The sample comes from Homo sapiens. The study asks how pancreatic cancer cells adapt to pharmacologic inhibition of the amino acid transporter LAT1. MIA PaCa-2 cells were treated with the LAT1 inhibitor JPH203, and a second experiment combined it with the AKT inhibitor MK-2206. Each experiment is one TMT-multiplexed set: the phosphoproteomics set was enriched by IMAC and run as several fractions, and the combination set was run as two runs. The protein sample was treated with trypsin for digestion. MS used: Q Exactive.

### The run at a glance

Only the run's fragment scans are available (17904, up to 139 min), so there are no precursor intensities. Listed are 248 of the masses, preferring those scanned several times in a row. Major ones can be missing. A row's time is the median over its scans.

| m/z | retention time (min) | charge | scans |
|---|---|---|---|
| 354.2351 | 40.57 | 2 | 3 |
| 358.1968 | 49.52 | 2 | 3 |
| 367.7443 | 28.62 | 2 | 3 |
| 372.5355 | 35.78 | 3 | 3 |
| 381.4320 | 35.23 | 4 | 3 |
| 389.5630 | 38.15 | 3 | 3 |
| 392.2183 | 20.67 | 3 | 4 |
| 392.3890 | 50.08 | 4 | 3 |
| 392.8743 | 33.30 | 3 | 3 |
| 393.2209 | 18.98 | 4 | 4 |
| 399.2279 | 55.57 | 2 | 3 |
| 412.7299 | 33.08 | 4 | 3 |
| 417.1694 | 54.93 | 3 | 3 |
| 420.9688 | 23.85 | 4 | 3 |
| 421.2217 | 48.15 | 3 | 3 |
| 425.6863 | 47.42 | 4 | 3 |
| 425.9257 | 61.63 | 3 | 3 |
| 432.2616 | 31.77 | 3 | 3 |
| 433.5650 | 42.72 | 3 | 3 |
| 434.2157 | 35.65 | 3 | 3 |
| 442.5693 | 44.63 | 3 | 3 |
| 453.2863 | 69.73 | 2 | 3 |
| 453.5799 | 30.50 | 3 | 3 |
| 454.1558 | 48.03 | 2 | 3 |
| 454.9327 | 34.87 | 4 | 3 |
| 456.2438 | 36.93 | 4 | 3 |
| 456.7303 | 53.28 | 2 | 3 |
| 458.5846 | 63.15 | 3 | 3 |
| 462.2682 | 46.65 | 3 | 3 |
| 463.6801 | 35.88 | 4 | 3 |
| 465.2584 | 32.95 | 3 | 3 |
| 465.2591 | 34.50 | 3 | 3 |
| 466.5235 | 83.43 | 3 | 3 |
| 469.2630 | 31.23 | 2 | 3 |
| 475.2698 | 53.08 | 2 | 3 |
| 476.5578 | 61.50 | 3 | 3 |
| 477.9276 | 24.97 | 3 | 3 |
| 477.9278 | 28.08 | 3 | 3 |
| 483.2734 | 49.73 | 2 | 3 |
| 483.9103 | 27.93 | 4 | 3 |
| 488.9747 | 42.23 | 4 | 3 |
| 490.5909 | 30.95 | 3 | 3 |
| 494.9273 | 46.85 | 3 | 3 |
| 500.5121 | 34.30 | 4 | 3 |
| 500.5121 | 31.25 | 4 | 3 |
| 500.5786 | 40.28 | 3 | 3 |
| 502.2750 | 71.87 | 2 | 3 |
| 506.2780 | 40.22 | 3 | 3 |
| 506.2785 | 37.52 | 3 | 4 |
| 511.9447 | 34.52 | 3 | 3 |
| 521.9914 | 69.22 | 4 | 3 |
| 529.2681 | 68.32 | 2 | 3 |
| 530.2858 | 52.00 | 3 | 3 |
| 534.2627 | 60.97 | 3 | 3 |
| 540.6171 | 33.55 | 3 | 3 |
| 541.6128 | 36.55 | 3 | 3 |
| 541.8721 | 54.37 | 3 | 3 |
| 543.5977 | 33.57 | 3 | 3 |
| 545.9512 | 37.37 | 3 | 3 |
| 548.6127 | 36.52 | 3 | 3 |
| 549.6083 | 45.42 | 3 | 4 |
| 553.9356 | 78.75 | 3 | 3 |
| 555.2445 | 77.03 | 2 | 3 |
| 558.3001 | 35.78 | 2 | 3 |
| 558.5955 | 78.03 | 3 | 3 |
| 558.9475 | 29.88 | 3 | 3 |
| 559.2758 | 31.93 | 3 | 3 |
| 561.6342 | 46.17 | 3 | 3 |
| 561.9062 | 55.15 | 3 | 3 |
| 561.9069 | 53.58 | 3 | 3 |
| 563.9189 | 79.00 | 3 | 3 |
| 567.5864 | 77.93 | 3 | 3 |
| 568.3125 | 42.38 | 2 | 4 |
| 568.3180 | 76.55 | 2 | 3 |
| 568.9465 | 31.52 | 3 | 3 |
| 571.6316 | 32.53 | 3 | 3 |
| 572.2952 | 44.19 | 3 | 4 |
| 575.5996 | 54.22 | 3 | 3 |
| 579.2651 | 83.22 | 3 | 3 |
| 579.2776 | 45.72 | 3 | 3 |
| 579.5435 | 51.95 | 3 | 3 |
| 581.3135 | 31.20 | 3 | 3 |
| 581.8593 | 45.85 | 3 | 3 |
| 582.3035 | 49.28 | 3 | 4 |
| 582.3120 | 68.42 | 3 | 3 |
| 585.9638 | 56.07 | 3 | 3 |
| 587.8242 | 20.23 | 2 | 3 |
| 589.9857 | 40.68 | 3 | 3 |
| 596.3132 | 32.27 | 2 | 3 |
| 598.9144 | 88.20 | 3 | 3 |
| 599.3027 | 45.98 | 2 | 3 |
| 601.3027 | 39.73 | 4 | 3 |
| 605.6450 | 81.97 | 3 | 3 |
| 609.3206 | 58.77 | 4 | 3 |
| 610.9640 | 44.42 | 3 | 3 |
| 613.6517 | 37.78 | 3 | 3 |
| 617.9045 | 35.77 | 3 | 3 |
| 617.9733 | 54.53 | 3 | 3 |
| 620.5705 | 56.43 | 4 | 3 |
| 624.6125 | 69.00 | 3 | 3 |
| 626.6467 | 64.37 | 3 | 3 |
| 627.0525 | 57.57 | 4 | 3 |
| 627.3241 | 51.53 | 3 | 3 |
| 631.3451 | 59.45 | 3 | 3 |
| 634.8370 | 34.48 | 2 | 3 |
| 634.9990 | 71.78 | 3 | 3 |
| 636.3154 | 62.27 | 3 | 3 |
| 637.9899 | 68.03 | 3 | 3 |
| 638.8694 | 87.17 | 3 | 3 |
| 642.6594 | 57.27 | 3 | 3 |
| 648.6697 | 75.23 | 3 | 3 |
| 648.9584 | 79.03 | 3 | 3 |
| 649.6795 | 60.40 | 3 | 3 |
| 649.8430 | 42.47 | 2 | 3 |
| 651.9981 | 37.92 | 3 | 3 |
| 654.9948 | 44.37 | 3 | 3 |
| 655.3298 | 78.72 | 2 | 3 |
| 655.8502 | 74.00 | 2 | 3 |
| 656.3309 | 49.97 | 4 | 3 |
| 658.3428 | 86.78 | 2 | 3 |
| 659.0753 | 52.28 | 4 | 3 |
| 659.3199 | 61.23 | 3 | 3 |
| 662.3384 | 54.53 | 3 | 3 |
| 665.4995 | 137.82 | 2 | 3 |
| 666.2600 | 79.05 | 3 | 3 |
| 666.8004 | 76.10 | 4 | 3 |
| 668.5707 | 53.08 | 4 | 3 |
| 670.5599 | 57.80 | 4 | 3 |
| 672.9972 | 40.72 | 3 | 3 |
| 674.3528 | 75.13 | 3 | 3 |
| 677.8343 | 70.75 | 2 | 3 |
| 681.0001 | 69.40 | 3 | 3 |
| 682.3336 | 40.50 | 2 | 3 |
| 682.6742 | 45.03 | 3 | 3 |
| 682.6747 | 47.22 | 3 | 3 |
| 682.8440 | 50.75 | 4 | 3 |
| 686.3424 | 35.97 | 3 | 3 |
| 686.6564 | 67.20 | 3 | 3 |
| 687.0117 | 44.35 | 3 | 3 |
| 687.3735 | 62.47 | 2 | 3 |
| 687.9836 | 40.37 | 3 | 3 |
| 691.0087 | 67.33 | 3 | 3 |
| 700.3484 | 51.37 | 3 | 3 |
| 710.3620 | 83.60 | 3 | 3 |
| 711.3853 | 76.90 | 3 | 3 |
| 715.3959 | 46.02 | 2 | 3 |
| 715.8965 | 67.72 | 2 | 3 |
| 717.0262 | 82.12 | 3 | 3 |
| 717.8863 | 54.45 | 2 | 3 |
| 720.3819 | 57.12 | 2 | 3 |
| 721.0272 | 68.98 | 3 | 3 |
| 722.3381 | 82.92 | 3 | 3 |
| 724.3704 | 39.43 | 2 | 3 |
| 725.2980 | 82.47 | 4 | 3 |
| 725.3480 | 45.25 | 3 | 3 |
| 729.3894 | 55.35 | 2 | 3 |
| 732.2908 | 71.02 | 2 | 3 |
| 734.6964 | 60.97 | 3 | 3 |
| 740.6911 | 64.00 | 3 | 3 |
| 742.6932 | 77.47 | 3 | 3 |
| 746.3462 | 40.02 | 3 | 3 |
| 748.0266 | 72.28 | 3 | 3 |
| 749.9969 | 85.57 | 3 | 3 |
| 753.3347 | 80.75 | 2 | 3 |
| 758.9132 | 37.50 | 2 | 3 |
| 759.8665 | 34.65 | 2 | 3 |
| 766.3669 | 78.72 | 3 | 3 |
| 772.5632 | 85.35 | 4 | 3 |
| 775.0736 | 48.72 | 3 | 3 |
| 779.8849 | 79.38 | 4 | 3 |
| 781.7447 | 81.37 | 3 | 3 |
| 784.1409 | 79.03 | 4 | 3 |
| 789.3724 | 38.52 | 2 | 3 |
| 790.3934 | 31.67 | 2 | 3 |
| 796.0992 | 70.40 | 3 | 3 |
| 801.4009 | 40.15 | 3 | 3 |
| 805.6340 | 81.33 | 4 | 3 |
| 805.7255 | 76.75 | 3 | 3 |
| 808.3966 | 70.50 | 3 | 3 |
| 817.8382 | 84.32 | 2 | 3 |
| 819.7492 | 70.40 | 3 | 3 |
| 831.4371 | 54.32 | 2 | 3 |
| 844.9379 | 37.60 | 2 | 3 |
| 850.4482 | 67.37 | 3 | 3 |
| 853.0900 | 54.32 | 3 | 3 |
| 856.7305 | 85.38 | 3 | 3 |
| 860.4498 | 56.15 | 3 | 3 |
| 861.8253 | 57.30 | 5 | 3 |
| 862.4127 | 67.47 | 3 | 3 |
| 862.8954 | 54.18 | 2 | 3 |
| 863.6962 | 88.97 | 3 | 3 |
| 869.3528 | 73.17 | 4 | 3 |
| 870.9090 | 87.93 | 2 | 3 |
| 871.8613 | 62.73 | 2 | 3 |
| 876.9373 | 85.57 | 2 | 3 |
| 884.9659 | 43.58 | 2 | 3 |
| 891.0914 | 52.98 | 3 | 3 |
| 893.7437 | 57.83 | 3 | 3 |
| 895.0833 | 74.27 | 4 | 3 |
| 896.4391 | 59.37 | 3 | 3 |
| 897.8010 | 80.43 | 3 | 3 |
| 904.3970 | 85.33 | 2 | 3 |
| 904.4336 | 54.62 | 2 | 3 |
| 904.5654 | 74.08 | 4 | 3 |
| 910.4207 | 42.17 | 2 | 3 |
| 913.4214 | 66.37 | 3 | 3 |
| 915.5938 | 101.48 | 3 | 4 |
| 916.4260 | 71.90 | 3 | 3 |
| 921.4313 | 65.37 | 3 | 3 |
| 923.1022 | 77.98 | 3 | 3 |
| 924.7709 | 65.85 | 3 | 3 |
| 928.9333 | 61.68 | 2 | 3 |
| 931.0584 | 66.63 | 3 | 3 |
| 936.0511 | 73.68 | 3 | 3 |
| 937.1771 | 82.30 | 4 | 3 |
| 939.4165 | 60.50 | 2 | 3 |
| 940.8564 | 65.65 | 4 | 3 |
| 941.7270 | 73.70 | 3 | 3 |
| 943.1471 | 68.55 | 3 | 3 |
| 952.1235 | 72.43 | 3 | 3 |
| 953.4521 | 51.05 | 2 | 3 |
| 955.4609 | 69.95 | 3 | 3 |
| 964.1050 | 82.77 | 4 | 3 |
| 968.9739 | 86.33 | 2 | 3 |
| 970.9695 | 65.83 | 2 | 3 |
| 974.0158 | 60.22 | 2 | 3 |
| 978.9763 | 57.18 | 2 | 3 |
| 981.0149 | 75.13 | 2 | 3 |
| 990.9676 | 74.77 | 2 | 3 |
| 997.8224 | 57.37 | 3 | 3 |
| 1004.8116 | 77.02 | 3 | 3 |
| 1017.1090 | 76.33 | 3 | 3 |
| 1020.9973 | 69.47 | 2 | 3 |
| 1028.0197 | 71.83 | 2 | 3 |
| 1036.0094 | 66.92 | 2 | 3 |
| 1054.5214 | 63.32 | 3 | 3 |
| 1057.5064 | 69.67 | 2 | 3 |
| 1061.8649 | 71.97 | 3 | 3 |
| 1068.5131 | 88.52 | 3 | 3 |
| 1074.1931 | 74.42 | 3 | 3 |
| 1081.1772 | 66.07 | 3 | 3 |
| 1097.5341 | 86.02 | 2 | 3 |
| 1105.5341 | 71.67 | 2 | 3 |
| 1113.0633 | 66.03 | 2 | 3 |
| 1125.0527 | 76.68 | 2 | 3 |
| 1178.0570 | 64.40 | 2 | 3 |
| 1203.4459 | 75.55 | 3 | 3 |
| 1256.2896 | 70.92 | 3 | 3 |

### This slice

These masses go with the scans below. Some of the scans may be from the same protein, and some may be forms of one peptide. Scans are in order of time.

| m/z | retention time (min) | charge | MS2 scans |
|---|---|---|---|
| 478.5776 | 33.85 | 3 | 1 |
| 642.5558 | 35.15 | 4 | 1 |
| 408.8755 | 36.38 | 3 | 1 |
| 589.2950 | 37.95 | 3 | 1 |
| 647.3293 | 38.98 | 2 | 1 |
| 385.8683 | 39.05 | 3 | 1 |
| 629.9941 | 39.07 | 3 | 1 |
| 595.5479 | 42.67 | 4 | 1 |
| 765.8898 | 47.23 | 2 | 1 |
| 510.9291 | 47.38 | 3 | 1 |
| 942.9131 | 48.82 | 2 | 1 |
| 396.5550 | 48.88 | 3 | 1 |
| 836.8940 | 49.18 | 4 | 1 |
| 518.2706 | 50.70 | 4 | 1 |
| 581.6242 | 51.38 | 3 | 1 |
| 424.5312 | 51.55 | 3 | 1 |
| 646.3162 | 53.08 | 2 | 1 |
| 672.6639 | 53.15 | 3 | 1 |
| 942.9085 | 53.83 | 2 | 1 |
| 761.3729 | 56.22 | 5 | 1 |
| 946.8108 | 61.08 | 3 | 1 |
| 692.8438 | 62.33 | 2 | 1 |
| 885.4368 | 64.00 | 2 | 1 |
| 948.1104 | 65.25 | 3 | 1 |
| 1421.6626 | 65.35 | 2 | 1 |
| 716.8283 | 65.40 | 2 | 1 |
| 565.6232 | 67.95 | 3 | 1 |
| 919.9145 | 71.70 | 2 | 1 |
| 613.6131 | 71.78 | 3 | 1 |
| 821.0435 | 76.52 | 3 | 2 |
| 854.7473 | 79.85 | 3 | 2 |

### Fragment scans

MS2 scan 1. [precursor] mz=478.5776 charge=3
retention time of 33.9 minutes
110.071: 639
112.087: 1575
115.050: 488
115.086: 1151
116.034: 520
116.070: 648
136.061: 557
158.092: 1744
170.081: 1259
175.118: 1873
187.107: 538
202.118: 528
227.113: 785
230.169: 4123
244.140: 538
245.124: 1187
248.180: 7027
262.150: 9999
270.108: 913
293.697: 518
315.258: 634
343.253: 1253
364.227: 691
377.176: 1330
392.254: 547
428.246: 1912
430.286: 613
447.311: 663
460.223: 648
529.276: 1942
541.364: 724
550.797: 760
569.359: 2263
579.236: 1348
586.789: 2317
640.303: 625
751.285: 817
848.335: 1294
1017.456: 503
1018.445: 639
Sequence: [TMT6plex]-ISRPGDSDDSR
Est. probability: 0.99
Peaks accounted for: [(175.118, "y1"), (262.150, "y2"), (377.176, "y3"), (579.236, "y5"), (751.285, "y7"), (848.335, "y8"), (343.253, "b1"), (430.286, "b2"), (293.697, "b3^2+"), (428.246, "b6^2+"), (529.276, "b8^2+"), (586.789, "b9^2+"), (158.092, "y1-17"), (244.140, "y2-18"), (245.124, "y2-17"), (569.359, "b3-17"), (315.258, "a1"), (270.108, "internal PGD"), (112.087, "immonium R-17"), (230.169, "tag ion")]

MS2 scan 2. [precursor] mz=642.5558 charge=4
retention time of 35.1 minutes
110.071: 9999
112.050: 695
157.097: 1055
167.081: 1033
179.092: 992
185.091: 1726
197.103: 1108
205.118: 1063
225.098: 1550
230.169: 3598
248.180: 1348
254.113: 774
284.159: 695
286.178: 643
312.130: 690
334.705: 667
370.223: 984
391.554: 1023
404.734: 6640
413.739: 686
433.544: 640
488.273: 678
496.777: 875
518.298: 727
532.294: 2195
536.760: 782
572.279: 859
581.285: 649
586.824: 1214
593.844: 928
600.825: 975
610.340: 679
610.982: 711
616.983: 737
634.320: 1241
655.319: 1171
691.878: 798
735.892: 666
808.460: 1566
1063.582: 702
Sequence: [TMT6plex]-RGQPAS[Phospho]PSAHM[Oxidation]VSHSHSPSVVS
Est. probability: 0.90
Peaks accounted for: [(205.118, "y2"), (488.273, "y5"), (286.178, "b3^2+"), (334.705, "b4^2+"), (370.223, "b5^2+"), (581.285, "b9^2+"), (433.544, "b10^3+"), (808.460, "b6-98"), (404.734, "b6-98^2+"), (496.777, "b8-98^2+"), (536.760, "b8-18^2+"), (1063.582, "b9-98"), (532.294, "b9-98^2+"), (572.279, "b9-18^2+"), (600.825, "b10-98^2+"), (157.097, "internal PS-28"), (167.081, "internal PS-18"), (185.091, "internal PS"), (197.103, "internal SH-28"), (225.098, "internal SH"), (284.159, "internal PSV"), (312.130, "internal SHS"), (110.071, "immonium H"), (230.169, "tag ion")]

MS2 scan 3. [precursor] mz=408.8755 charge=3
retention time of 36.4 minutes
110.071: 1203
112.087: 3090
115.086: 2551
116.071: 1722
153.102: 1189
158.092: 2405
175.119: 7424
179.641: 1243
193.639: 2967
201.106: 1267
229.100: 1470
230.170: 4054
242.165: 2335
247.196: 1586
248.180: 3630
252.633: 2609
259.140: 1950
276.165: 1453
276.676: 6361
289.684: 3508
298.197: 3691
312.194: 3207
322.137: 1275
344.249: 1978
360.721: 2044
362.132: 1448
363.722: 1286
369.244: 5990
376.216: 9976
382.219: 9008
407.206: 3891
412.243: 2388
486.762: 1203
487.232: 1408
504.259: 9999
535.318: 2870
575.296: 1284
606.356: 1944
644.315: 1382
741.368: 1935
Sequence: [TMT6plex]-RPS[Phospho]APMTR
Est. probability: 0.99
Peaks accounted for: [(175.119, "y1"), (276.165, "y2"), (407.206, "y3"), (504.259, "y4"), (252.633, "y4^2+"), (575.296, "y5"), (193.639, "b1^2+"), (242.165, "b2^2+"), (158.092, "y1-17"), (259.140, "y2-17"), (487.232, "y4-17"), (644.315, "y6-98"), (741.368, "y7-98"), (276.676, "b3-98^2+"), (312.194, "b4-98^2+"), (360.721, "b5-98^2+"), (376.216, "p-98^3+"), (201.106, "internal PM-28"), (229.100, "internal PM"), (112.087, "immonium R-17"), (230.170, "tag ion")]

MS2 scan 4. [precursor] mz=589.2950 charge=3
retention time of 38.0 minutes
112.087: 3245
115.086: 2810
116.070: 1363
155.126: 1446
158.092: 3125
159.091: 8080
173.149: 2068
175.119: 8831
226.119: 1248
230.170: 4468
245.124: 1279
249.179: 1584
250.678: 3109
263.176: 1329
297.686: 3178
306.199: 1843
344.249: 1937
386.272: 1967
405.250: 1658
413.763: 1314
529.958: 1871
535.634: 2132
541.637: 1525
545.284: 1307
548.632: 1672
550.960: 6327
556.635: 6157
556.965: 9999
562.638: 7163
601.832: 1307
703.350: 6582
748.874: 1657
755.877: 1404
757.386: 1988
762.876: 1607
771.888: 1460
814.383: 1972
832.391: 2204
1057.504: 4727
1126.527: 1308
Sequence: [TMT6plex]-RRS[Phospho]PQEGPTWSR
Est. probability: 0.99
Peaks accounted for: [(175.119, "y1"), (703.350, "y6"), (832.391, "y7"), (1057.504, "y9"), (386.272, "b1"), (158.092, "y1-17"), (245.124, "y2-17"), (814.383, "y7-18"), (1126.527, "y10-98"), (263.176, "b2-17^2+"), (306.199, "b3-98^2+"), (556.635, "p-98^3+"), (226.119, "internal PQ"), (112.087, "immonium R-17"), (159.091, "immonium W"), (230.170, "tag ion"), (556.965, "p-98^3+ isotope")]

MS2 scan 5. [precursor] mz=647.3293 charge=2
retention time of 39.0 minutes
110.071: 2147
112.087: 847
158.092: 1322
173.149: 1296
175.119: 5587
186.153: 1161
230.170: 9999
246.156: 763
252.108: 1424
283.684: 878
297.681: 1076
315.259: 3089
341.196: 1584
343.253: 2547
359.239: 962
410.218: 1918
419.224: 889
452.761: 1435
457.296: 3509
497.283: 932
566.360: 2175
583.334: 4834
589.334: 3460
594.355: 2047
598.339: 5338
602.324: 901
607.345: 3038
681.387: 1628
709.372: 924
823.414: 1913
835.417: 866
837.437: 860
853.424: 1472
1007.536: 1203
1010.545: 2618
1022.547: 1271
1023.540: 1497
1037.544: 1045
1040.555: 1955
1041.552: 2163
Sequence: [TMT6plex]-INHSSS[Phospho]LAR
Est. probability: 0.75
Next best: [TMT6plex]-INHSS[Phospho]SLAR - 0.20
The doubt is over which residue is modified.
Peaks accounted for, assuming the first: [(175.119, "y1"), (246.156, "y2"), (359.239, "y3"), (343.253, "b1"), (457.296, "b2"), (594.355, "b3"), (681.387, "b4"), (341.196, "b4^2+"), (158.092, "y1-17"), (602.324, "y6-98"), (853.424, "y8-98"), (837.437, "b6-98"), (419.224, "b6-98^2+"), (315.259, "a1"), (566.360, "a3"), (598.339, "p-98^2+"), (252.108, "internal NH"), (110.071, "immonium H"), (112.087, "immonium R-17"), (230.170, "tag ion")]

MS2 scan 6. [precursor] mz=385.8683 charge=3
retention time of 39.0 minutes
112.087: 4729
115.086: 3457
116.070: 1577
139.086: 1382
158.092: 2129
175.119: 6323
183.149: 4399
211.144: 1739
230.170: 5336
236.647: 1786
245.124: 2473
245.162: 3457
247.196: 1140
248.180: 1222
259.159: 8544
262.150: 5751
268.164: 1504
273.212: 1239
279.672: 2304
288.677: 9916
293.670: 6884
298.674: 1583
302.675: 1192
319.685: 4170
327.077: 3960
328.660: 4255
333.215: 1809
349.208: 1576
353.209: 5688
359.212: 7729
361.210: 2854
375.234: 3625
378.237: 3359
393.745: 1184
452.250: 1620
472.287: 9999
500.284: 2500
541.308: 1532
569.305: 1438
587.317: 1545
Sequence: [TMT6plex]-MRS[Phospho]PISR
Est. probability: 0.99
Peaks accounted for: [(175.119, "y1"), (262.150, "y2"), (375.234, "y3"), (472.287, "y4"), (236.647, "y4^2+"), (361.210, "b1"), (259.159, "b2^2+"), (158.092, "y1-17"), (245.124, "y2-17"), (541.308, "y5-98"), (349.208, "y6-98^2+"), (500.284, "b2-17"), (293.670, "b3-98^2+"), (333.215, "a1"), (353.209, "p-98^3+"), (183.149, "internal PI-28"), (211.144, "internal PI"), (112.087, "immonium R-17"), (230.170, "tag ion")]

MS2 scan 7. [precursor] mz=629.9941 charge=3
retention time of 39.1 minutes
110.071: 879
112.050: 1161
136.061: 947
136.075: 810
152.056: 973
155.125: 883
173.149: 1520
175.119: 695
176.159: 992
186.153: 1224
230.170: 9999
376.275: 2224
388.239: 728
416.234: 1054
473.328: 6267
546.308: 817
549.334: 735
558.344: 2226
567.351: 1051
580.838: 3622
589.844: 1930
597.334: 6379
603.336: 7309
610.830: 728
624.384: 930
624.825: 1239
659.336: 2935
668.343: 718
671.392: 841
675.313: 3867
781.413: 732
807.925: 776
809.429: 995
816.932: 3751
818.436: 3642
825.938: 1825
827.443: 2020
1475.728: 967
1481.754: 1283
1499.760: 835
Sequence: [TMT6plex]-GEGSDSK[TMT6plex]ES[Phospho]PK[TMT6plex]
Est. probability: 0.99
Peaks accounted for: [(376.275, "y1"), (473.328, "y2"), (416.234, "b2"), (675.313, "b5"), (624.825, "b8^2+"), (671.392, "y4-98"), (558.344, "y6-98^2+"), (659.336, "b9-98^2+"), (388.239, "a2"), (597.334, "p-98^3+"), (230.170, "tag ion")]

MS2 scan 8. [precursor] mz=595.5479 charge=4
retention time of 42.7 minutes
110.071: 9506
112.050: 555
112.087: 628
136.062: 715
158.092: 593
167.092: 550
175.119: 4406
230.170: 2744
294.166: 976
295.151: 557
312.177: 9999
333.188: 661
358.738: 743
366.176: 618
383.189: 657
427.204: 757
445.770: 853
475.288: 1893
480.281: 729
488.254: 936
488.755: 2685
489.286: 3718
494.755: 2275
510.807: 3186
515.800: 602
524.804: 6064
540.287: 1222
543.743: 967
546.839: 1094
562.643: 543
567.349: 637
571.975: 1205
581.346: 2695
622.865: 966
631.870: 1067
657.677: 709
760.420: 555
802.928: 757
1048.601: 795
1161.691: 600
Sequence: [TMT6plex]-K[TMT6plex]ESSSALTESS[Phospho]GHLDHR
Est. probability: 0.45
Next best: [TMT6plex]-K[TMT6plex]ESSSALTES[Phospho]SGHLDHR - 0.45; [TMT6plex]-K[TMT6plex]ESSSALT[Phospho]ESSGHLDHR - 0.10
The doubt is over which residue is modified.
Peaks accounted for, assuming the first: [(175.119, "y1"), (312.177, "y2"), (427.204, "y3"), (540.287, "y4"), (358.738, "b2^2+"), (445.770, "b4^2+"), (489.286, "b5^2+"), (1048.601, "b6"), (524.804, "b6^2+"), (1161.691, "b7"), (581.346, "b7^2+"), (631.870, "b8^2+"), (158.092, "y1-17"), (294.166, "y2-18"), (295.151, "y2-17"), (480.281, "b5-18^2+"), (515.800, "b6-18^2+"), (622.865, "b8-18^2+"), (802.928, "b12-98^2+"), (366.176, "internal HLD"), (110.071, "immonium H"), (112.087, "immonium R-17"), (230.170, "tag ion")]

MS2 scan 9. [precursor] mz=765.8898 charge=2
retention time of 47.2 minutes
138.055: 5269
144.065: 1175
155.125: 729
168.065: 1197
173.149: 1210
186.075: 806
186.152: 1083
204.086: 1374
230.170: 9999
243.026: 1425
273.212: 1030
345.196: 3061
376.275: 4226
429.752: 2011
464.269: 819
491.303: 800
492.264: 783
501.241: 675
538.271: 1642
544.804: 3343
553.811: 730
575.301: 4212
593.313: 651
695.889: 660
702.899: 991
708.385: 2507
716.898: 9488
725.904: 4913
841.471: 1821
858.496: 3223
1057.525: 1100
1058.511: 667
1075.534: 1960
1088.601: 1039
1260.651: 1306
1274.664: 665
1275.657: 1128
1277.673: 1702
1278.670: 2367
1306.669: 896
Sequence: [TMT6plex]-DFT[Phospho]PNRDK[TMT6plex]
Est. probability: 0.99
Peaks accounted for: [(376.275, "y1"), (491.303, "y2"), (858.496, "y5"), (429.752, "y5^2+"), (345.196, "b1"), (492.264, "b2"), (841.471, "y5-17"), (1088.601, "y7-98"), (544.804, "y7-98^2+"), (575.301, "b3-98"), (1057.525, "b7-98"), (464.269, "a2"), (716.898, "p-98^2+"), (230.170, "tag ion")]

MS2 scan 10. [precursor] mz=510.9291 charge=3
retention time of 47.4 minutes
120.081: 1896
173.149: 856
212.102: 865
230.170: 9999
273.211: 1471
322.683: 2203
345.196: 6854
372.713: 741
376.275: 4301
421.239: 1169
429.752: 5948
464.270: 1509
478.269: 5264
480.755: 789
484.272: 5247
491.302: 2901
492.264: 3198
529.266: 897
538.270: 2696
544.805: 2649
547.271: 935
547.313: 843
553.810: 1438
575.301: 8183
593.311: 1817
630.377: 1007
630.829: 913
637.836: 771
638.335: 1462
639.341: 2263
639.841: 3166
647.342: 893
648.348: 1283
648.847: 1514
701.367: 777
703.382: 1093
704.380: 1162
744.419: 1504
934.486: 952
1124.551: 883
The same neutral mass as scan 9, at another charge and at about the same time. The peaks in common include that scan's b1, b2, y1, y2 and y5^2+.
Sequence: [TMT6plex]-DFT[Phospho]PNRDK[TMT6plex]
Est. probability: 0.99
Peaks accounted for: [(376.275, "y1"), (491.302, "y2"), (429.752, "y5^2+"), (345.196, "b1"), (492.264, "b2"), (630.377, "y3-17"), (744.419, "y4-17"), (372.713, "y4-17^2+"), (421.239, "y5-17^2+"), (544.805, "y7-98^2+"), (575.301, "b3-98"), (529.266, "b7-98^2+"), (464.270, "a2"), (478.269, "p-98^3+"), (212.102, "internal PN"), (120.081, "immonium F"), (230.170, "tag ion")]

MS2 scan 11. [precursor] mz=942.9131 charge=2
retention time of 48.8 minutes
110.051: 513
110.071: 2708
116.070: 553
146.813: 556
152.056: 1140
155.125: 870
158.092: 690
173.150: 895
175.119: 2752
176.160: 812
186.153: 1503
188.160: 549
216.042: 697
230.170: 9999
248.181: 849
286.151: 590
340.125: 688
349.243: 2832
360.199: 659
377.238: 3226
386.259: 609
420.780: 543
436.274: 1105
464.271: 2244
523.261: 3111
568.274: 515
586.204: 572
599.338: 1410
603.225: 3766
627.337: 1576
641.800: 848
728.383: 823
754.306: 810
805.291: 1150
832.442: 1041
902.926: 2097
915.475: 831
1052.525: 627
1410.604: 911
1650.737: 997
Sequence: [TMT6plex]-FSYTSQHS[Phospho]DYGQR
Est. probability: 0.40
Next best: [TMT6plex]-FSYTSQHSDY[Phospho]GQR - 0.40; [TMT6plex]-FSYTS[Phospho]QHSDYGQR - 0.15
The doubt is over which residue is modified.
Peaks accounted for, assuming the first: [(175.119, "y1"), (360.199, "y3"), (523.261, "y4"), (805.291, "y6"), (377.238, "b1"), (464.271, "b2"), (627.337, "b3"), (728.383, "b4"), (158.092, "y1-17"), (286.151, "y2-17"), (1410.604, "y12-98"), (754.306, "b10-18^2+"), (349.243, "a1"), (436.274, "a2"), (599.338, "a3"), (110.071, "immonium H"), (230.170, "tag ion")]

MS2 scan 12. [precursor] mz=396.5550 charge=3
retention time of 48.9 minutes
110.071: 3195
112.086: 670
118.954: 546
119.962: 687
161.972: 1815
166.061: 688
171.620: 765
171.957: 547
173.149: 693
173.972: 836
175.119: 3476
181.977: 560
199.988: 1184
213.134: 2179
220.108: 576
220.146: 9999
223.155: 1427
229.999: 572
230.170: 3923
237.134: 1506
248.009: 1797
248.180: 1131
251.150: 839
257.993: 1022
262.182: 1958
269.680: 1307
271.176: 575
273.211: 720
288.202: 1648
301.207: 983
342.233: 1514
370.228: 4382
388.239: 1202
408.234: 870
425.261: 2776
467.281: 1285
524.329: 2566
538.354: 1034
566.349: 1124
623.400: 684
Sequence: [TMT6plex]-AS[Phospho]PVVHIR
Est. probability: 0.99
Peaks accounted for: [(175.119, "y1"), (288.202, "y2"), (425.261, "y3"), (213.134, "y3^2+"), (524.329, "y4"), (623.400, "y5"), (301.207, "b1"), (271.176, "y2-17"), (408.234, "y3-17"), (370.228, "b2-98"), (467.281, "b3-98"), (566.349, "b4-98"), (273.211, "a1"), (223.155, "internal HI-28"), (237.134, "internal VH"), (251.150, "internal HI"), (110.071, "immonium H"), (112.086, "immonium R-17"), (230.170, "tag ion")]

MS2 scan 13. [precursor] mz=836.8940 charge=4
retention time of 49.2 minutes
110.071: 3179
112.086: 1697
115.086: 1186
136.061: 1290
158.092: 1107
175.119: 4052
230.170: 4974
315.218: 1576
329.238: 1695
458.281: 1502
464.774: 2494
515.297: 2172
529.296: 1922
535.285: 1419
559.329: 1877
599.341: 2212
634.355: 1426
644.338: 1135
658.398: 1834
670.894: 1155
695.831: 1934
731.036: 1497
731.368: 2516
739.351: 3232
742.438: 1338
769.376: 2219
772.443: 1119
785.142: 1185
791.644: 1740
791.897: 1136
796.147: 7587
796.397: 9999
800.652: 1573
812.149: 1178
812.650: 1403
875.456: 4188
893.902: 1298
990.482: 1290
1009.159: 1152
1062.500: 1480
Sequence: [TMT6plex]-VETVNREPLTM[Oxidation]HSDREDDTAS[Phospho]VSTATR via the M+2 peak
Est. probability: 0.75
Next best: [TMT6plex]-VETVNREPLTM[Oxidation]HSDREDDT[Phospho]ASVSTATR via the M+2 peak - 0.20
The doubt is over which residue is modified.
Peaks accounted for, assuming the first: [(175.119, "y1"), (535.285, "y5"), (634.355, "y6"), (329.238, "b1"), (458.281, "b2"), (559.329, "b3"), (658.398, "b4"), (772.443, "b5"), (464.774, "b6^2+"), (529.296, "b7^2+"), (158.092, "y1-17"), (875.456, "y9-98"), (990.482, "y10-98"), (695.831, "y13-98^2+"), (110.071, "immonium H"), (112.086, "immonium R-17"), (230.170, "tag ion")]

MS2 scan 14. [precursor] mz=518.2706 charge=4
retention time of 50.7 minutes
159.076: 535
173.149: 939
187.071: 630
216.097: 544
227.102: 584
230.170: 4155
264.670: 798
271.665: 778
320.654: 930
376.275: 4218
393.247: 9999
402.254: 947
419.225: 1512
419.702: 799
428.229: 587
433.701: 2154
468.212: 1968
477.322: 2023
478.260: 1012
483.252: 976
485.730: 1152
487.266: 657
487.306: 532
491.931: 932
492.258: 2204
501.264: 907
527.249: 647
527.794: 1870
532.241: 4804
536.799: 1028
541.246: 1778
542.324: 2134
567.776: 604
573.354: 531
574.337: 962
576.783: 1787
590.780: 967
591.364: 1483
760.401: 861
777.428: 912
Sequence: [TMT6plex]-SRS[Phospho]PESQVIGENTK[TMT6plex]
Est. probability: 0.80
Next best: [TMT6plex]-S[Phospho]RSPESQVIGENTK[TMT6plex] - 0.20
The doubt is over which residue is modified.
Peaks accounted for, assuming the first: [(376.275, "y1"), (477.322, "y2"), (591.364, "y3"), (777.428, "y5"), (320.654, "b3^2+"), (433.701, "b5^2+"), (541.246, "b7^2+"), (590.780, "b8^2+"), (573.354, "y3-18"), (574.337, "y3-17"), (760.401, "y5-17"), (542.324, "b3-98"), (271.665, "b3-98^2+"), (428.229, "b6-98^2+"), (468.212, "b6-18^2+"), (492.258, "b7-98^2+"), (532.241, "b7-18^2+"), (159.076, "internal GE-28"), (187.071, "internal GE"), (216.097, "internal SQ"), (227.102, "internal PE"), (230.170, "tag ion")]

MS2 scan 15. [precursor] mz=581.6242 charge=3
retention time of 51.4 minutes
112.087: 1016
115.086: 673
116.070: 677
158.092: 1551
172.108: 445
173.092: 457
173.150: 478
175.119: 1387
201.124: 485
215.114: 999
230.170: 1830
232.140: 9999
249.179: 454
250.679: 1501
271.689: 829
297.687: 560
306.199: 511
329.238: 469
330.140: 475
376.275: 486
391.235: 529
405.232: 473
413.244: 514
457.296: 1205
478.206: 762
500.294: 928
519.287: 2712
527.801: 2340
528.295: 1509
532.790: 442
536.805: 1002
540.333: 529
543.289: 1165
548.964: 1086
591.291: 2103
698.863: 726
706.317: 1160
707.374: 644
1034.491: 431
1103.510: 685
Sequence: [TMT6plex]-RRS[Phospho]NTLDIMDGR
Est. probability: 0.95
Peaks accounted for: [(175.119, "y1"), (232.140, "y2"), (478.206, "y4"), (591.291, "y5"), (706.317, "y6"), (1034.491, "y9"), (271.689, "b2^2+"), (158.092, "y1-17"), (215.114, "y2-17"), (330.140, "y3-17"), (1103.510, "y10-98"), (306.199, "b3-98^2+"), (527.801, "b7-98^2+"), (707.374, "b10-98^2+"), (548.964, "p-98^3+"), (112.087, "immonium R-17"), (230.170, "tag ion")]

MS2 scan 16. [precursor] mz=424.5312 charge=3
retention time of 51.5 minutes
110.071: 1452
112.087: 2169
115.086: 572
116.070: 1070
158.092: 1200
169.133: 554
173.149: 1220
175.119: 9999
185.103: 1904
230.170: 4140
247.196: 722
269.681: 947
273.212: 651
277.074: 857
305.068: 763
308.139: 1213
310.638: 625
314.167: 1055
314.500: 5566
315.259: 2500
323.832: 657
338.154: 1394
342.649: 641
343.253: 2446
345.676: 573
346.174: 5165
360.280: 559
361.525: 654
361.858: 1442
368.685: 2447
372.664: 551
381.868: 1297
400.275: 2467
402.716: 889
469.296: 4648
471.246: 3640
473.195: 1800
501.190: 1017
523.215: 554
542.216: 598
Sequence: not identified

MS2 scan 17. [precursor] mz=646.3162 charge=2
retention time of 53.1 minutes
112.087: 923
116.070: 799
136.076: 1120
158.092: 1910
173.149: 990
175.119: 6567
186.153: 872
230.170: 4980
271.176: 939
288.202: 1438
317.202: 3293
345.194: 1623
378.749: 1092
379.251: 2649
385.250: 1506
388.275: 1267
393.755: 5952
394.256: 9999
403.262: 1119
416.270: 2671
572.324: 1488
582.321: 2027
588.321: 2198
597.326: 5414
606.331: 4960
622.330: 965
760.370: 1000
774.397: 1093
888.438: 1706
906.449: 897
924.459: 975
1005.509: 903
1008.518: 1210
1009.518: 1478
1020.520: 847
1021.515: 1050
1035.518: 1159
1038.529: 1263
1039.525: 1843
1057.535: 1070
Sequence: [TMT6plex]-SVSS[Phospho]YGNIR
Est. probability: 0.60
Next best: [TMT6plex]-SVS[Phospho]SYGNIR - 0.40
The doubt is over which residue is modified.
Peaks accounted for, assuming the first: [(175.119, "y1"), (288.202, "y2"), (622.330, "y5"), (317.202, "b1"), (416.270, "b2"), (158.092, "y1-17"), (271.176, "y2-17"), (572.324, "b4-98"), (906.449, "b7-98"), (388.275, "a2"), (597.326, "p-98^2+"), (112.087, "immonium R-17"), (136.076, "immonium Y"), (230.170, "tag ion")]

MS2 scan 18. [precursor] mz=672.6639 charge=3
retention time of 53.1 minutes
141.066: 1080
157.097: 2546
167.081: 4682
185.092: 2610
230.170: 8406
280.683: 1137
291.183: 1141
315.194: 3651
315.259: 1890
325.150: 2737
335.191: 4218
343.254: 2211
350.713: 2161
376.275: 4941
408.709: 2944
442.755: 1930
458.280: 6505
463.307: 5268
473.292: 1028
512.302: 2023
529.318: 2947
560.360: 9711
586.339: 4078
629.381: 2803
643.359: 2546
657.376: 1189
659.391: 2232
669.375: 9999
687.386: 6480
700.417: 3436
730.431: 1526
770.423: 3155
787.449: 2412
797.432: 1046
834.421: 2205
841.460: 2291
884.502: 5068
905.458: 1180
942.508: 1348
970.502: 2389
Sequence: [TMT6plex]-IDAGTM[Oxidation]AEPSAS[Phospho]PSK[TMT6plex]
Est. probability: 0.99
Peaks accounted for: [(376.275, "y1"), (463.307, "y2"), (560.360, "y3"), (280.683, "y3^2+"), (343.254, "b1"), (458.280, "b2"), (529.318, "b3"), (586.339, "b4"), (687.386, "b5"), (834.421, "b6"), (905.458, "b7"), (629.381, "y4-98"), (315.194, "y4-98^2+"), (700.417, "y5-98"), (350.713, "y5-98^2+"), (787.449, "y6-98"), (884.502, "y7-98"), (442.755, "y7-98^2+"), (669.375, "b5-18"), (770.423, "b6-64"), (841.460, "b7-64"), (970.502, "b8-64"), (315.259, "a1"), (659.391, "a5"), (157.097, "internal PS-28"), (167.081, "internal PS-18"), (185.092, "internal PS"), (230.170, "tag ion")]

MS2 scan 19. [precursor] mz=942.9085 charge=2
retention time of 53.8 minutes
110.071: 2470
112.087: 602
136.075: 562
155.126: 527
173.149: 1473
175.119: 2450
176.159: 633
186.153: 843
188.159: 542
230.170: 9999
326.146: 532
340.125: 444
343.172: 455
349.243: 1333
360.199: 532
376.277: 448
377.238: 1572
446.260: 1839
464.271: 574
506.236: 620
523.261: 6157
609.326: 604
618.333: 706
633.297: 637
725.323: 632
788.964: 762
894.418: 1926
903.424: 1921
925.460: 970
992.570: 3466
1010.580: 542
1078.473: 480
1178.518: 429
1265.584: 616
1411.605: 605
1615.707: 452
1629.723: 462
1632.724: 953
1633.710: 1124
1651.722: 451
Sequence: [TMT6plex]-FS[Phospho]YTSQHSDYGQR
Est. probability: 0.85
Next best: [TMT6plex]-FSYT[Phospho]SQHSDYGQR - 0.05; [TMT6plex]-FSYTS[Phospho]QHSDYGQR - 0.05
The doubt is over which residue is modified.
Peaks accounted for, assuming the first: [(175.119, "y1"), (360.199, "y3"), (523.261, "y4"), (725.323, "y6"), (1178.518, "y10"), (377.238, "b1"), (343.172, "y3-17"), (506.236, "y4-17"), (446.260, "b2-98"), (609.326, "b3-98"), (925.460, "b6-98"), (349.243, "a1"), (340.125, "internal HSD"), (110.071, "immonium H"), (112.087, "immonium R-17"), (136.075, "immonium Y"), (230.170, "tag ion")]

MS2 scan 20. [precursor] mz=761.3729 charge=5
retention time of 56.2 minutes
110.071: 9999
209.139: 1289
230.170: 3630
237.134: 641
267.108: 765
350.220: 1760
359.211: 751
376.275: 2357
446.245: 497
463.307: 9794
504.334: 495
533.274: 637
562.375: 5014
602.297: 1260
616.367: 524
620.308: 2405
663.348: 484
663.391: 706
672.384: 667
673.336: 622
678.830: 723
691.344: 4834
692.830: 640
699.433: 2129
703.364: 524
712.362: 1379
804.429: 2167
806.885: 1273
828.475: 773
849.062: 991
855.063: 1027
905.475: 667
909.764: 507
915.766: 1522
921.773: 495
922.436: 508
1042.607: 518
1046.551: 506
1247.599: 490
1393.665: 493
Sequence: [TMT6plex]-ESSSALTES[Phospho]SGHLDHREPQSESVTLEHVSK[TMT6plex] via the M+1 peak
Est. probability: 0.50
Next best: [TMT6plex]-ESSSALTESS[Phospho]GHLDHREPQSESVTLEHVSK[TMT6plex] via the M+1 peak - 0.45
The doubt is over which residue is modified.
Peaks accounted for, assuming the first: [(376.275, "y1"), (463.307, "y2"), (562.375, "y3"), (699.433, "y4"), (350.220, "y4^2+"), (828.475, "y5"), (1042.607, "y7"), (1046.551, "y16^2+"), (359.211, "b1"), (446.245, "b2"), (533.274, "b3"), (620.308, "b4"), (691.344, "b5"), (804.429, "b6"), (905.475, "b7"), (602.297, "b4-18"), (673.336, "b5-18"), (1247.599, "b11-98"), (692.830, "b12-98^2+"), (806.885, "b14-98^2+"), (663.348, "a5"), (209.139, "internal HV-28"), (237.134, "internal HV"), (267.108, "internal EH"), (110.071, "immonium H"), (230.170, "tag ion")]

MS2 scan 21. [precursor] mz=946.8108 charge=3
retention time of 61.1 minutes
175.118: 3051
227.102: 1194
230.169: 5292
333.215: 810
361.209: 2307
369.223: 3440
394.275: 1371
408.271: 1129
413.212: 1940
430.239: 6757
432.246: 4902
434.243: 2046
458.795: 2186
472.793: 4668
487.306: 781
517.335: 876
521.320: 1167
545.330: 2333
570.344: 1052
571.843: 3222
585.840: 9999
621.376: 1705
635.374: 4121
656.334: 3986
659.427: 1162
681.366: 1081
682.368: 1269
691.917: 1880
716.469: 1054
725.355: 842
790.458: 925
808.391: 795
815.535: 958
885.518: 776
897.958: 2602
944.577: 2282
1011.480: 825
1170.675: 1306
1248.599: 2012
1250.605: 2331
Sequence: [TMT6plex]-EK[TMT6plex]VEPEVLSTDTQTS[Phospho]PEPGTR
Est. probability: 0.90
Peaks accounted for: [(175.118, "y1"), (430.239, "y4"), (656.334, "y6"), (716.469, "b2"), (815.535, "b3"), (408.271, "b3^2+"), (944.577, "b4"), (472.793, "b4^2+"), (521.320, "b5^2+"), (1170.675, "b6"), (585.840, "b6^2+"), (635.374, "b7^2+"), (691.917, "b8^2+"), (413.212, "y4-17"), (725.355, "y7-98"), (227.102, "internal EP"), (230.169, "tag ion")]

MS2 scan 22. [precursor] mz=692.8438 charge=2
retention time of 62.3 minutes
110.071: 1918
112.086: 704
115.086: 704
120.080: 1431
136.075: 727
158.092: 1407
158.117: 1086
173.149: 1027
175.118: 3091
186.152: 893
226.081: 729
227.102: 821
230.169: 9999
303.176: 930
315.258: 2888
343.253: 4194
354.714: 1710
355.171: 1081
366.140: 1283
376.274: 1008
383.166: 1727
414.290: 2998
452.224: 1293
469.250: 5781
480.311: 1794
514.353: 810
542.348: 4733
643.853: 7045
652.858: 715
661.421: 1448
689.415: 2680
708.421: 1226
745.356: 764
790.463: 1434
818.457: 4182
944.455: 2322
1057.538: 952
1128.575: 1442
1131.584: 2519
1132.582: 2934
Sequence: [TMT6plex]-LAQFEPS[Phospho]QR
Est. probability: 0.99
Peaks accounted for: [(175.118, "y1"), (303.176, "y2"), (343.253, "b1"), (414.290, "b2"), (542.348, "b3"), (689.415, "b4"), (818.457, "b5"), (158.092, "y1-17"), (469.250, "y4-98"), (745.356, "y6-98"), (944.455, "y8-98"), (315.258, "a1"), (514.353, "a3"), (661.421, "a4"), (790.463, "a5"), (643.853, "p-98^2+"), (227.102, "internal EP"), (112.086, "immonium R-17"), (120.080, "immonium F"), (230.169, "tag ion")]

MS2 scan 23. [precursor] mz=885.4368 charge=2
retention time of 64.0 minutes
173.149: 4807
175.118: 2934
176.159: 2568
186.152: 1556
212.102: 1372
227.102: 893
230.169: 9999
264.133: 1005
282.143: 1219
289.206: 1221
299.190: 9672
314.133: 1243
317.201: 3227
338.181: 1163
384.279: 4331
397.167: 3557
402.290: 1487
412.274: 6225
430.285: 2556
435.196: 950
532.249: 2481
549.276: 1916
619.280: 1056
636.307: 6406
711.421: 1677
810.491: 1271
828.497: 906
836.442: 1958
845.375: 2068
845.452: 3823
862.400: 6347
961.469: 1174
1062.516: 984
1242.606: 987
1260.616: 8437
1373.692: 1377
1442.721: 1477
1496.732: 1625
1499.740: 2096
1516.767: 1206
Sequence: [TMT6plex]-S[Phospho]LPTTVPESPNYR
Est. probability: 0.99
Peaks accounted for: [(175.118, "y1"), (338.181, "y2"), (549.276, "y4"), (636.307, "y5"), (862.400, "y7"), (961.469, "y8"), (1062.516, "y9"), (1260.616, "y11"), (1373.692, "y12"), (397.167, "b1"), (435.196, "y3-17"), (532.249, "y4-17"), (619.280, "y5-17"), (845.375, "y7-17"), (1242.606, "y11-18"), (412.274, "b2-98"), (711.421, "b5-98"), (810.491, "b6-98"), (836.442, "p-98^2+"), (212.102, "internal PN"), (227.102, "internal PE"), (314.133, "internal PES"), (230.169, "tag ion")]

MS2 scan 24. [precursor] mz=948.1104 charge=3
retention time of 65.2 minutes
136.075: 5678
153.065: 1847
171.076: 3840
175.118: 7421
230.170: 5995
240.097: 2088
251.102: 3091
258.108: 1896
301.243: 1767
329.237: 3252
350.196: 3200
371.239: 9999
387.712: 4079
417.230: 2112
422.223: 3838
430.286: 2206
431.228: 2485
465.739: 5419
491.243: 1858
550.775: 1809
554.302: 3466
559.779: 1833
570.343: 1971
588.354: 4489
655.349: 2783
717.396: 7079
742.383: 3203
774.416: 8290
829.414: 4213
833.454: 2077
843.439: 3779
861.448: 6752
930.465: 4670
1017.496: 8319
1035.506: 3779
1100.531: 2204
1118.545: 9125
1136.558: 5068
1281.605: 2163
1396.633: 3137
Sequence: [TMT6plex]-VTGTEGSSSTLVDYTSTSSTGGS[Phospho]PVR
Est. probability: 0.98
Peaks accounted for: [(175.118, "y1"), (371.239, "y3"), (329.237, "b1"), (430.286, "b2"), (588.354, "b4"), (717.396, "b5"), (774.416, "b6"), (861.448, "b7"), (1035.506, "b9"), (1136.558, "b10"), (554.302, "y6-98"), (655.349, "y7-98"), (742.383, "y8-98"), (829.414, "y9-98"), (465.739, "y10-98^2+"), (559.779, "y12-98^2+"), (1281.605, "y13-98"), (1396.633, "y14-98"), (570.343, "b4-18"), (843.439, "b7-18"), (930.465, "b8-18"), (1017.496, "b9-18"), (1118.545, "b10-18"), (301.243, "a1"), (833.454, "a7"), (136.075, "immonium Y"), (230.170, "tag ion")]

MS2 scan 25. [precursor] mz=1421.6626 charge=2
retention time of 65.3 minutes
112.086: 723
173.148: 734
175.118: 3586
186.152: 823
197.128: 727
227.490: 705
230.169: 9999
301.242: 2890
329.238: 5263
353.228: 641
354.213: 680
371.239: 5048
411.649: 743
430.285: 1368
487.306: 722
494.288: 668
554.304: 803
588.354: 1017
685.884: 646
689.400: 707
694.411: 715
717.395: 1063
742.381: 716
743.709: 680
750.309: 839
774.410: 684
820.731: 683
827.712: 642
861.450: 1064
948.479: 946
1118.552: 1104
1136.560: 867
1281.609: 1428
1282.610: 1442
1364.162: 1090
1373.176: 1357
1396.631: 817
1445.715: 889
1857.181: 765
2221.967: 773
The same neutral mass as scan 24, in a different charge state and at about the same time. Shared peaks include scan 24's b2, b4, b5, b6, b7, b10, y1 and y3.
Sequence: [TMT6plex]-VTGTEGSSSTLVDYTSTSSTGGS[Phospho]PVR
Est. probability: 0.95
Peaks accounted for: [(175.118, "y1"), (371.239, "y3"), (329.238, "b1"), (430.285, "b2"), (487.306, "b3"), (588.354, "b4"), (717.395, "b5"), (774.410, "b6"), (861.450, "b7"), (948.479, "b8"), (1136.560, "b10"), (353.228, "y3-18"), (354.213, "y3-17"), (554.304, "y6-98"), (742.381, "y8-98"), (1281.609, "y13-98"), (1396.631, "y14-98"), (1118.552, "b10-18"), (1445.715, "b13-18"), (301.242, "a1"), (689.400, "a5"), (197.128, "internal PV"), (112.086, "immonium R-17"), (230.169, "tag ion"), (1282.610, "y13-98 isotope")]

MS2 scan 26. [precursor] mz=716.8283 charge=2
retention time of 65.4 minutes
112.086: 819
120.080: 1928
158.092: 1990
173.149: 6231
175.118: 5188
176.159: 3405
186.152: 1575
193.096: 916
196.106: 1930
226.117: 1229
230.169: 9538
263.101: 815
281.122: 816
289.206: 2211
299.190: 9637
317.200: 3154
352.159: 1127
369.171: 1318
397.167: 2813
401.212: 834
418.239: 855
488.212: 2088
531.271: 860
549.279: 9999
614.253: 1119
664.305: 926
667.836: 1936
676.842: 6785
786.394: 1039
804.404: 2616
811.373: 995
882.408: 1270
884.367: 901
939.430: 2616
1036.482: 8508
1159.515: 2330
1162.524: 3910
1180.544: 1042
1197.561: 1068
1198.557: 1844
Sequence: [TMT6plex]-S[Phospho]PGAFDMSGVR
Est. probability: 0.99
Peaks accounted for: [(175.118, "y1"), (418.239, "y4"), (549.279, "y5"), (664.305, "y6"), (811.373, "y7"), (882.408, "y8"), (939.430, "y9"), (1036.482, "y10"), (397.167, "b1"), (884.367, "b6"), (158.092, "y1-17"), (401.212, "y4-17"), (531.271, "y5-18"), (786.394, "b6-98"), (369.171, "a1"), (667.836, "p-98^2+"), (226.117, "internal PGA"), (488.212, "internal PGAFD"), (112.086, "immonium R-17"), (120.080, "immonium F"), (230.169, "tag ion")]

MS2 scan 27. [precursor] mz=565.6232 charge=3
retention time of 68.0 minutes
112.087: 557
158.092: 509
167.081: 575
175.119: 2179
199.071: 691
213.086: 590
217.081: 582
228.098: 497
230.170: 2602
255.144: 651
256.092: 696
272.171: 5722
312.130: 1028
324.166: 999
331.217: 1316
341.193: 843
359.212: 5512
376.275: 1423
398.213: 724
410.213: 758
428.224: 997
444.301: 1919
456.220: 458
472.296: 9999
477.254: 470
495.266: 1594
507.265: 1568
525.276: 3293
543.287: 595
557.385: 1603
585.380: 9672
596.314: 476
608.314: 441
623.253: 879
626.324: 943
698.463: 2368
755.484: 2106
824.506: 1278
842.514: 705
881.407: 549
Sequence: [TMT6plex]-ELILGSETPSS[Phospho]PR
Est. probability: 0.98
Peaks accounted for: [(175.119, "y1"), (272.171, "y2"), (623.253, "y5"), (312.130, "y5^2+"), (359.212, "b1"), (472.296, "b2"), (585.380, "b3"), (698.463, "b4"), (755.484, "b5"), (842.514, "b6"), (158.092, "y1-17"), (255.144, "y2-17"), (341.193, "y3-98"), (428.224, "y4-98"), (525.276, "y5-98"), (626.324, "y6-98"), (824.506, "b6-18"), (331.217, "a1"), (444.301, "a2"), (557.385, "a3"), (199.071, "internal SE-18"), (217.081, "internal SE"), (112.087, "immonium R-17"), (230.170, "tag ion")]

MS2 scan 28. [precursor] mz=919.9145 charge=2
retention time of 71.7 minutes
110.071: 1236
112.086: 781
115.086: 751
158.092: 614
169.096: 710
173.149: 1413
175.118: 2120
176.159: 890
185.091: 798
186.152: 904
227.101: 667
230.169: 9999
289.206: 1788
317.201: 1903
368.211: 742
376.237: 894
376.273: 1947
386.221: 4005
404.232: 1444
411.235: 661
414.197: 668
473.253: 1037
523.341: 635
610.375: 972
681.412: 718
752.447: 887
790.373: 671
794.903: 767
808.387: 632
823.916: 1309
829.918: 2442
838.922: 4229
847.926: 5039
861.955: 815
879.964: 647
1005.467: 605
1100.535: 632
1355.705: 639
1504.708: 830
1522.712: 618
Sequence: [TMT6plex]-SSSSTEQS[Phospho]LMM[Oxidation]GLR
Est. probability: 0.45
Next best: [TMT6plex]-SSSSTEQS[Phospho]LM[Oxidation]MGLR - 0.40
The doubt is over which residue is modified.
Peaks accounted for, assuming the first: [(175.118, "y1"), (317.201, "b1"), (404.232, "b2"), (808.387, "b6"), (158.092, "y1-17"), (386.221, "b2-18"), (473.253, "b3-18"), (790.373, "b6-18"), (1005.467, "b8-98"), (289.206, "a1"), (376.237, "a2"), (112.086, "immonium R-17"), (230.169, "tag ion")]

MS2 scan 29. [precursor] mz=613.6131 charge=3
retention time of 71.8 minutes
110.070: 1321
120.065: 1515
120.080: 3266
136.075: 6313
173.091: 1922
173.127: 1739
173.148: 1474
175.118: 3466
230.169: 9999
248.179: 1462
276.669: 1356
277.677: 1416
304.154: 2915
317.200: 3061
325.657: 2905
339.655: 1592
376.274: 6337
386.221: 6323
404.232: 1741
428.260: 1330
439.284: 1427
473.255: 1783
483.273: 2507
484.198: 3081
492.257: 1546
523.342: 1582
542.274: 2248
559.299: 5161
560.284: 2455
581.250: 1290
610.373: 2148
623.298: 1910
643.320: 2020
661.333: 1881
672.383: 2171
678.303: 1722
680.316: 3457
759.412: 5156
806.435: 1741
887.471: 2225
Sequence: [TMT6plex]-SSSSTEQS[Phospho]LMM[Oxidation]GLR
Est. probability: 0.25
Next best: [TMT6plex]-SSSS[Phospho]TEQSLMM[Oxidation]GLR - 0.20; [TMT6plex]-SSS[Phospho]STEQSLMM[Oxidation]GLR - 0.20; [TMT6plex]-SSSST[Phospho]EQSLMM[Oxidation]GLR - 0.10
The doubt is over which residue is modified.
Peaks accounted for, assuming the first: [(175.118, "y1"), (492.257, "y4"), (623.298, "y5"), (317.200, "b1"), (404.232, "b2"), (428.260, "y4-64"), (559.299, "y5-64"), (672.383, "y6-64"), (386.221, "b2-18"), (473.255, "b3-18"), (560.284, "b4-18"), (661.333, "b5-18"), (230.169, "tag ion")]

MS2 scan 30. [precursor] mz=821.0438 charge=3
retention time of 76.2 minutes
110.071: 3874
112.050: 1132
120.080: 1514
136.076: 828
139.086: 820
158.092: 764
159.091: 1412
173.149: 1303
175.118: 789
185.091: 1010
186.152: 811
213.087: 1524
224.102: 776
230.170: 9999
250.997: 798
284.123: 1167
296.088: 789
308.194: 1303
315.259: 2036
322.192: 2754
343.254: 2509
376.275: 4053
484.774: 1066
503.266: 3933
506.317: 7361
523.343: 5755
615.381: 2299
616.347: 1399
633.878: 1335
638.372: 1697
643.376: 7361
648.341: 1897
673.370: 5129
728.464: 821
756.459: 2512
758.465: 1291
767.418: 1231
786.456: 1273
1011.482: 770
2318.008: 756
Sequence: [TMT6plex]-IYHLPDAES[Phospho]DEDEDFK[TMT6plex]
Est. probability: 0.99
Peaks accounted for: [(376.275, "y1"), (523.343, "y2"), (638.372, "y3"), (767.418, "y4"), (1011.482, "y6"), (343.254, "b1"), (506.317, "b2"), (643.376, "b3"), (322.192, "b3^2+"), (756.459, "b4"), (484.774, "b6^2+"), (315.259, "a1"), (615.381, "a3"), (728.464, "a4"), (185.091, "internal PD-28"), (213.087, "internal PD"), (284.123, "internal PDA"), (110.071, "immonium H"), (120.080, "immonium F"), (136.076, "immonium Y"), (230.170, "tag ion")]

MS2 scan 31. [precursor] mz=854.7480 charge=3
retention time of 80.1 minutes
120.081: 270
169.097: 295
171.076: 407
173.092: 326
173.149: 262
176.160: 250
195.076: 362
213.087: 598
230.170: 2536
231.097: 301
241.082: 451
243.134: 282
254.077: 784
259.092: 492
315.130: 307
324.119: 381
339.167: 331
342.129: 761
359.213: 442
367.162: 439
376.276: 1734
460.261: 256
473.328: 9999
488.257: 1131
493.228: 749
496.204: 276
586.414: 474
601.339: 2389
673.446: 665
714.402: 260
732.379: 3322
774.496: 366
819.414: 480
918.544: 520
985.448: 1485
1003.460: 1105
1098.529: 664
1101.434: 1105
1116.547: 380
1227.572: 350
Sequence: [TMT6plex]-EELMSS[Phospho]DLEETAGSTSIPK[TMT6plex]
Est. probability: 0.90
Next best: [TMT6plex]-EELMS[Phospho]SDLEETAGSTSIPK[TMT6plex] - 0.05
The doubt is over which residue is modified.
Peaks accounted for, assuming the first: [(376.276, "y1"), (473.328, "y2"), (586.414, "y3"), (673.446, "y4"), (774.496, "y5"), (918.544, "y7"), (359.213, "b1"), (488.257, "b2"), (601.339, "b3"), (732.379, "b4"), (819.414, "b5"), (1101.434, "b7"), (1003.460, "b7-98"), (1116.547, "b8-98"), (460.261, "a2"), (173.092, "internal TA"), (213.087, "internal ET-18"), (231.097, "internal ET"), (241.082, "internal EE-18"), (243.134, "internal EL"), (259.092, "internal EE"), (230.170, "tag ion")]

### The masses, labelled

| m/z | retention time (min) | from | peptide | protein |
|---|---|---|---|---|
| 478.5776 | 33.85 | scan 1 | [TMT6plex]-ISRPGDSDDSR | HNRNPL |
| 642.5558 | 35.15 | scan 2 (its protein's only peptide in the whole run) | [TMT6plex]-RGQPAS[Phospho]PSAHM[Oxidation]VSHSHSPSVVS | VGLL4 (rests on one peptide) |
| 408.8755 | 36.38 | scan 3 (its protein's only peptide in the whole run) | [TMT6plex]-RPS[Phospho]APMTR | TPGS1 (rests on one peptide) |
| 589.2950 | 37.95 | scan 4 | [TMT6plex]-RRS[Phospho]PQEGPTWSR | CEP170B |
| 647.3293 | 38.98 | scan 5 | [TMT6plex]-INHSSS[Phospho]LAR (site uncertain) | FRYL |
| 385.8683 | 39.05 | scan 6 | [TMT6plex]-MRS[Phospho]PISR | RBBP6 |
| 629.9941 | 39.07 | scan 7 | [TMT6plex]-GEGSDSK[TMT6plex]ES[Phospho]PK[TMT6plex] | LARP1 |
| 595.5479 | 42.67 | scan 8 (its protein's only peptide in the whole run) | [TMT6plex]-K[TMT6plex]ESSSALTESS[Phospho]GHLDHR (site uncertain) | MACF1 (rests on one peptide) |
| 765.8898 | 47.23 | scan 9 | [TMT6plex]-DFT[Phospho]PNRDK[TMT6plex] | RBBP6 |
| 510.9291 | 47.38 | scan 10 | [TMT6plex]-DFT[Phospho]PNRDK[TMT6plex] | RBBP6 |
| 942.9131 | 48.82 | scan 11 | [TMT6plex]-FSYTSQHS[Phospho]DYGQR (site uncertain) | KIRREL1 |
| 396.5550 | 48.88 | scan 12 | [TMT6plex]-AS[Phospho]PVVHIR | HNRNPL |
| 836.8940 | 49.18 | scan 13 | [TMT6plex]-VETVNREPLTM[Oxidation]HSDREDDTAS[Phospho]VSTATR via the M+2 peak (site uncertain) | KIRREL1 |
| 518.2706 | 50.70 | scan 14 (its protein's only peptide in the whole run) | [TMT6plex]-SRS[Phospho]PESQVIGENTK[TMT6plex] (site uncertain) | ZRANB2 (rests on one peptide) |
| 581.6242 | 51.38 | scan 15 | [TMT6plex]-RRS[Phospho]NTLDIMDGR | FRYL |
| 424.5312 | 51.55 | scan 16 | not assigned | - |
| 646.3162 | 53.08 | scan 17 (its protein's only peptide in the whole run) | [TMT6plex]-SVSS[Phospho]YGNIR (site uncertain) | RPTOR (rests on one peptide) |
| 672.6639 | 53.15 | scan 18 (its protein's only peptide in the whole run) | [TMT6plex]-IDAGTM[Oxidation]AEPSAS[Phospho]PSK[TMT6plex] | C9orf40 (rests on one peptide) |
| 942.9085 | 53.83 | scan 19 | [TMT6plex]-FS[Phospho]YTSQHSDYGQR (site uncertain) | KIRREL1 |
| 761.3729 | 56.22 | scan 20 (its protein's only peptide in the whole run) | [TMT6plex]-ESSSALTES[Phospho]SGHLDHREPQSESVTLEHVSK[TMT6plex] via the M+1 peak (site uncertain) | MACF1 (rests on one peptide) |
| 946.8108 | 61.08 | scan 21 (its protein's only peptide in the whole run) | [TMT6plex]-EK[TMT6plex]VEPEVLSTDTQTS[Phospho]PEPGTR | KDM5A (rests on one peptide) |
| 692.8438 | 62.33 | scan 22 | [TMT6plex]-LAQFEPS[Phospho]QR | DHX9 |
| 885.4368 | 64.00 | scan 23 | [TMT6plex]-S[Phospho]LPTTVPESPNYR | LARP1 |
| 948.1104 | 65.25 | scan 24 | [TMT6plex]-VTGTEGSSSTLVDYTSTSSTGGS[Phospho]PVR | RBBP6 |
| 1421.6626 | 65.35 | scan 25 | [TMT6plex]-VTGTEGSSSTLVDYTSTSSTGGS[Phospho]PVR | RBBP6 |
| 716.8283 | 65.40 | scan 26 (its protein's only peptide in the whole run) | [TMT6plex]-S[Phospho]PGAFDMSGVR | EPN1 (rests on one peptide) |
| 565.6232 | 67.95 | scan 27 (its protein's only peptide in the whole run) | [TMT6plex]-ELILGSETPSS[Phospho]PR | ACD (rests on one peptide) |
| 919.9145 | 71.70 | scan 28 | [TMT6plex]-SSSSTEQS[Phospho]LMM[Oxidation]GLR (site uncertain) | ZNF687 |
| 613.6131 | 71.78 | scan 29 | [TMT6plex]-SSSSTEQS[Phospho]LMM[Oxidation]GLR (only a guess) | ZNF687, if the peptide is right |
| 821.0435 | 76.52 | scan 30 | [TMT6plex]-IYHLPDAES[Phospho]DEDEDFK[TMT6plex] | SEPTIN2 |
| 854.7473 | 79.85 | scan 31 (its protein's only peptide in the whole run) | [TMT6plex]-EELMSS[Phospho]DLEETAGSTSIPK[TMT6plex] (site uncertain) | NOP56 (rests on one peptide) |

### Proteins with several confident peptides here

- Scans 1 and 12: 2 peptides of Heterogeneous nuclear ribonucleoprotein L (HNRNPL, P14866). These scans cover residues 100-107 and 179-189 of its 589 residues.
- Scans 5 and 15: 2 peptides of Protein furry homolog-like (FRYL, O94915). These scans cover residues 1955-1975 of its 3013 residues.
- Scans 6, 9, 10, 24 and 25: 3 peptides of E3 ubiquitin-protein ligase RBBP6 (RBBP6, Q7Z6E9). These scans cover residues 358-364, 1255-1280 and 1466-1473 of its 1792 residues.
- Scans 7 and 23: 2 peptides of La-related protein 1 (LARP1, Q6PKG0). These scans cover residues 212-222 and 766-778 of its 1096 residues.
- Scans 8 and 20: 2 peptides of Microtubule-actin cross-linking factor 1, isoforms 6/7 (MACF1, O94854). These scans cover residues 169-199 of its 3515 residues.
- Scans 11, 13 and 19: 2 peptides of Kin of IRRE-like protein 1 (KIRREL1, Q96J84). These scans cover residues 540-566 and 736-748 of its 757 residues.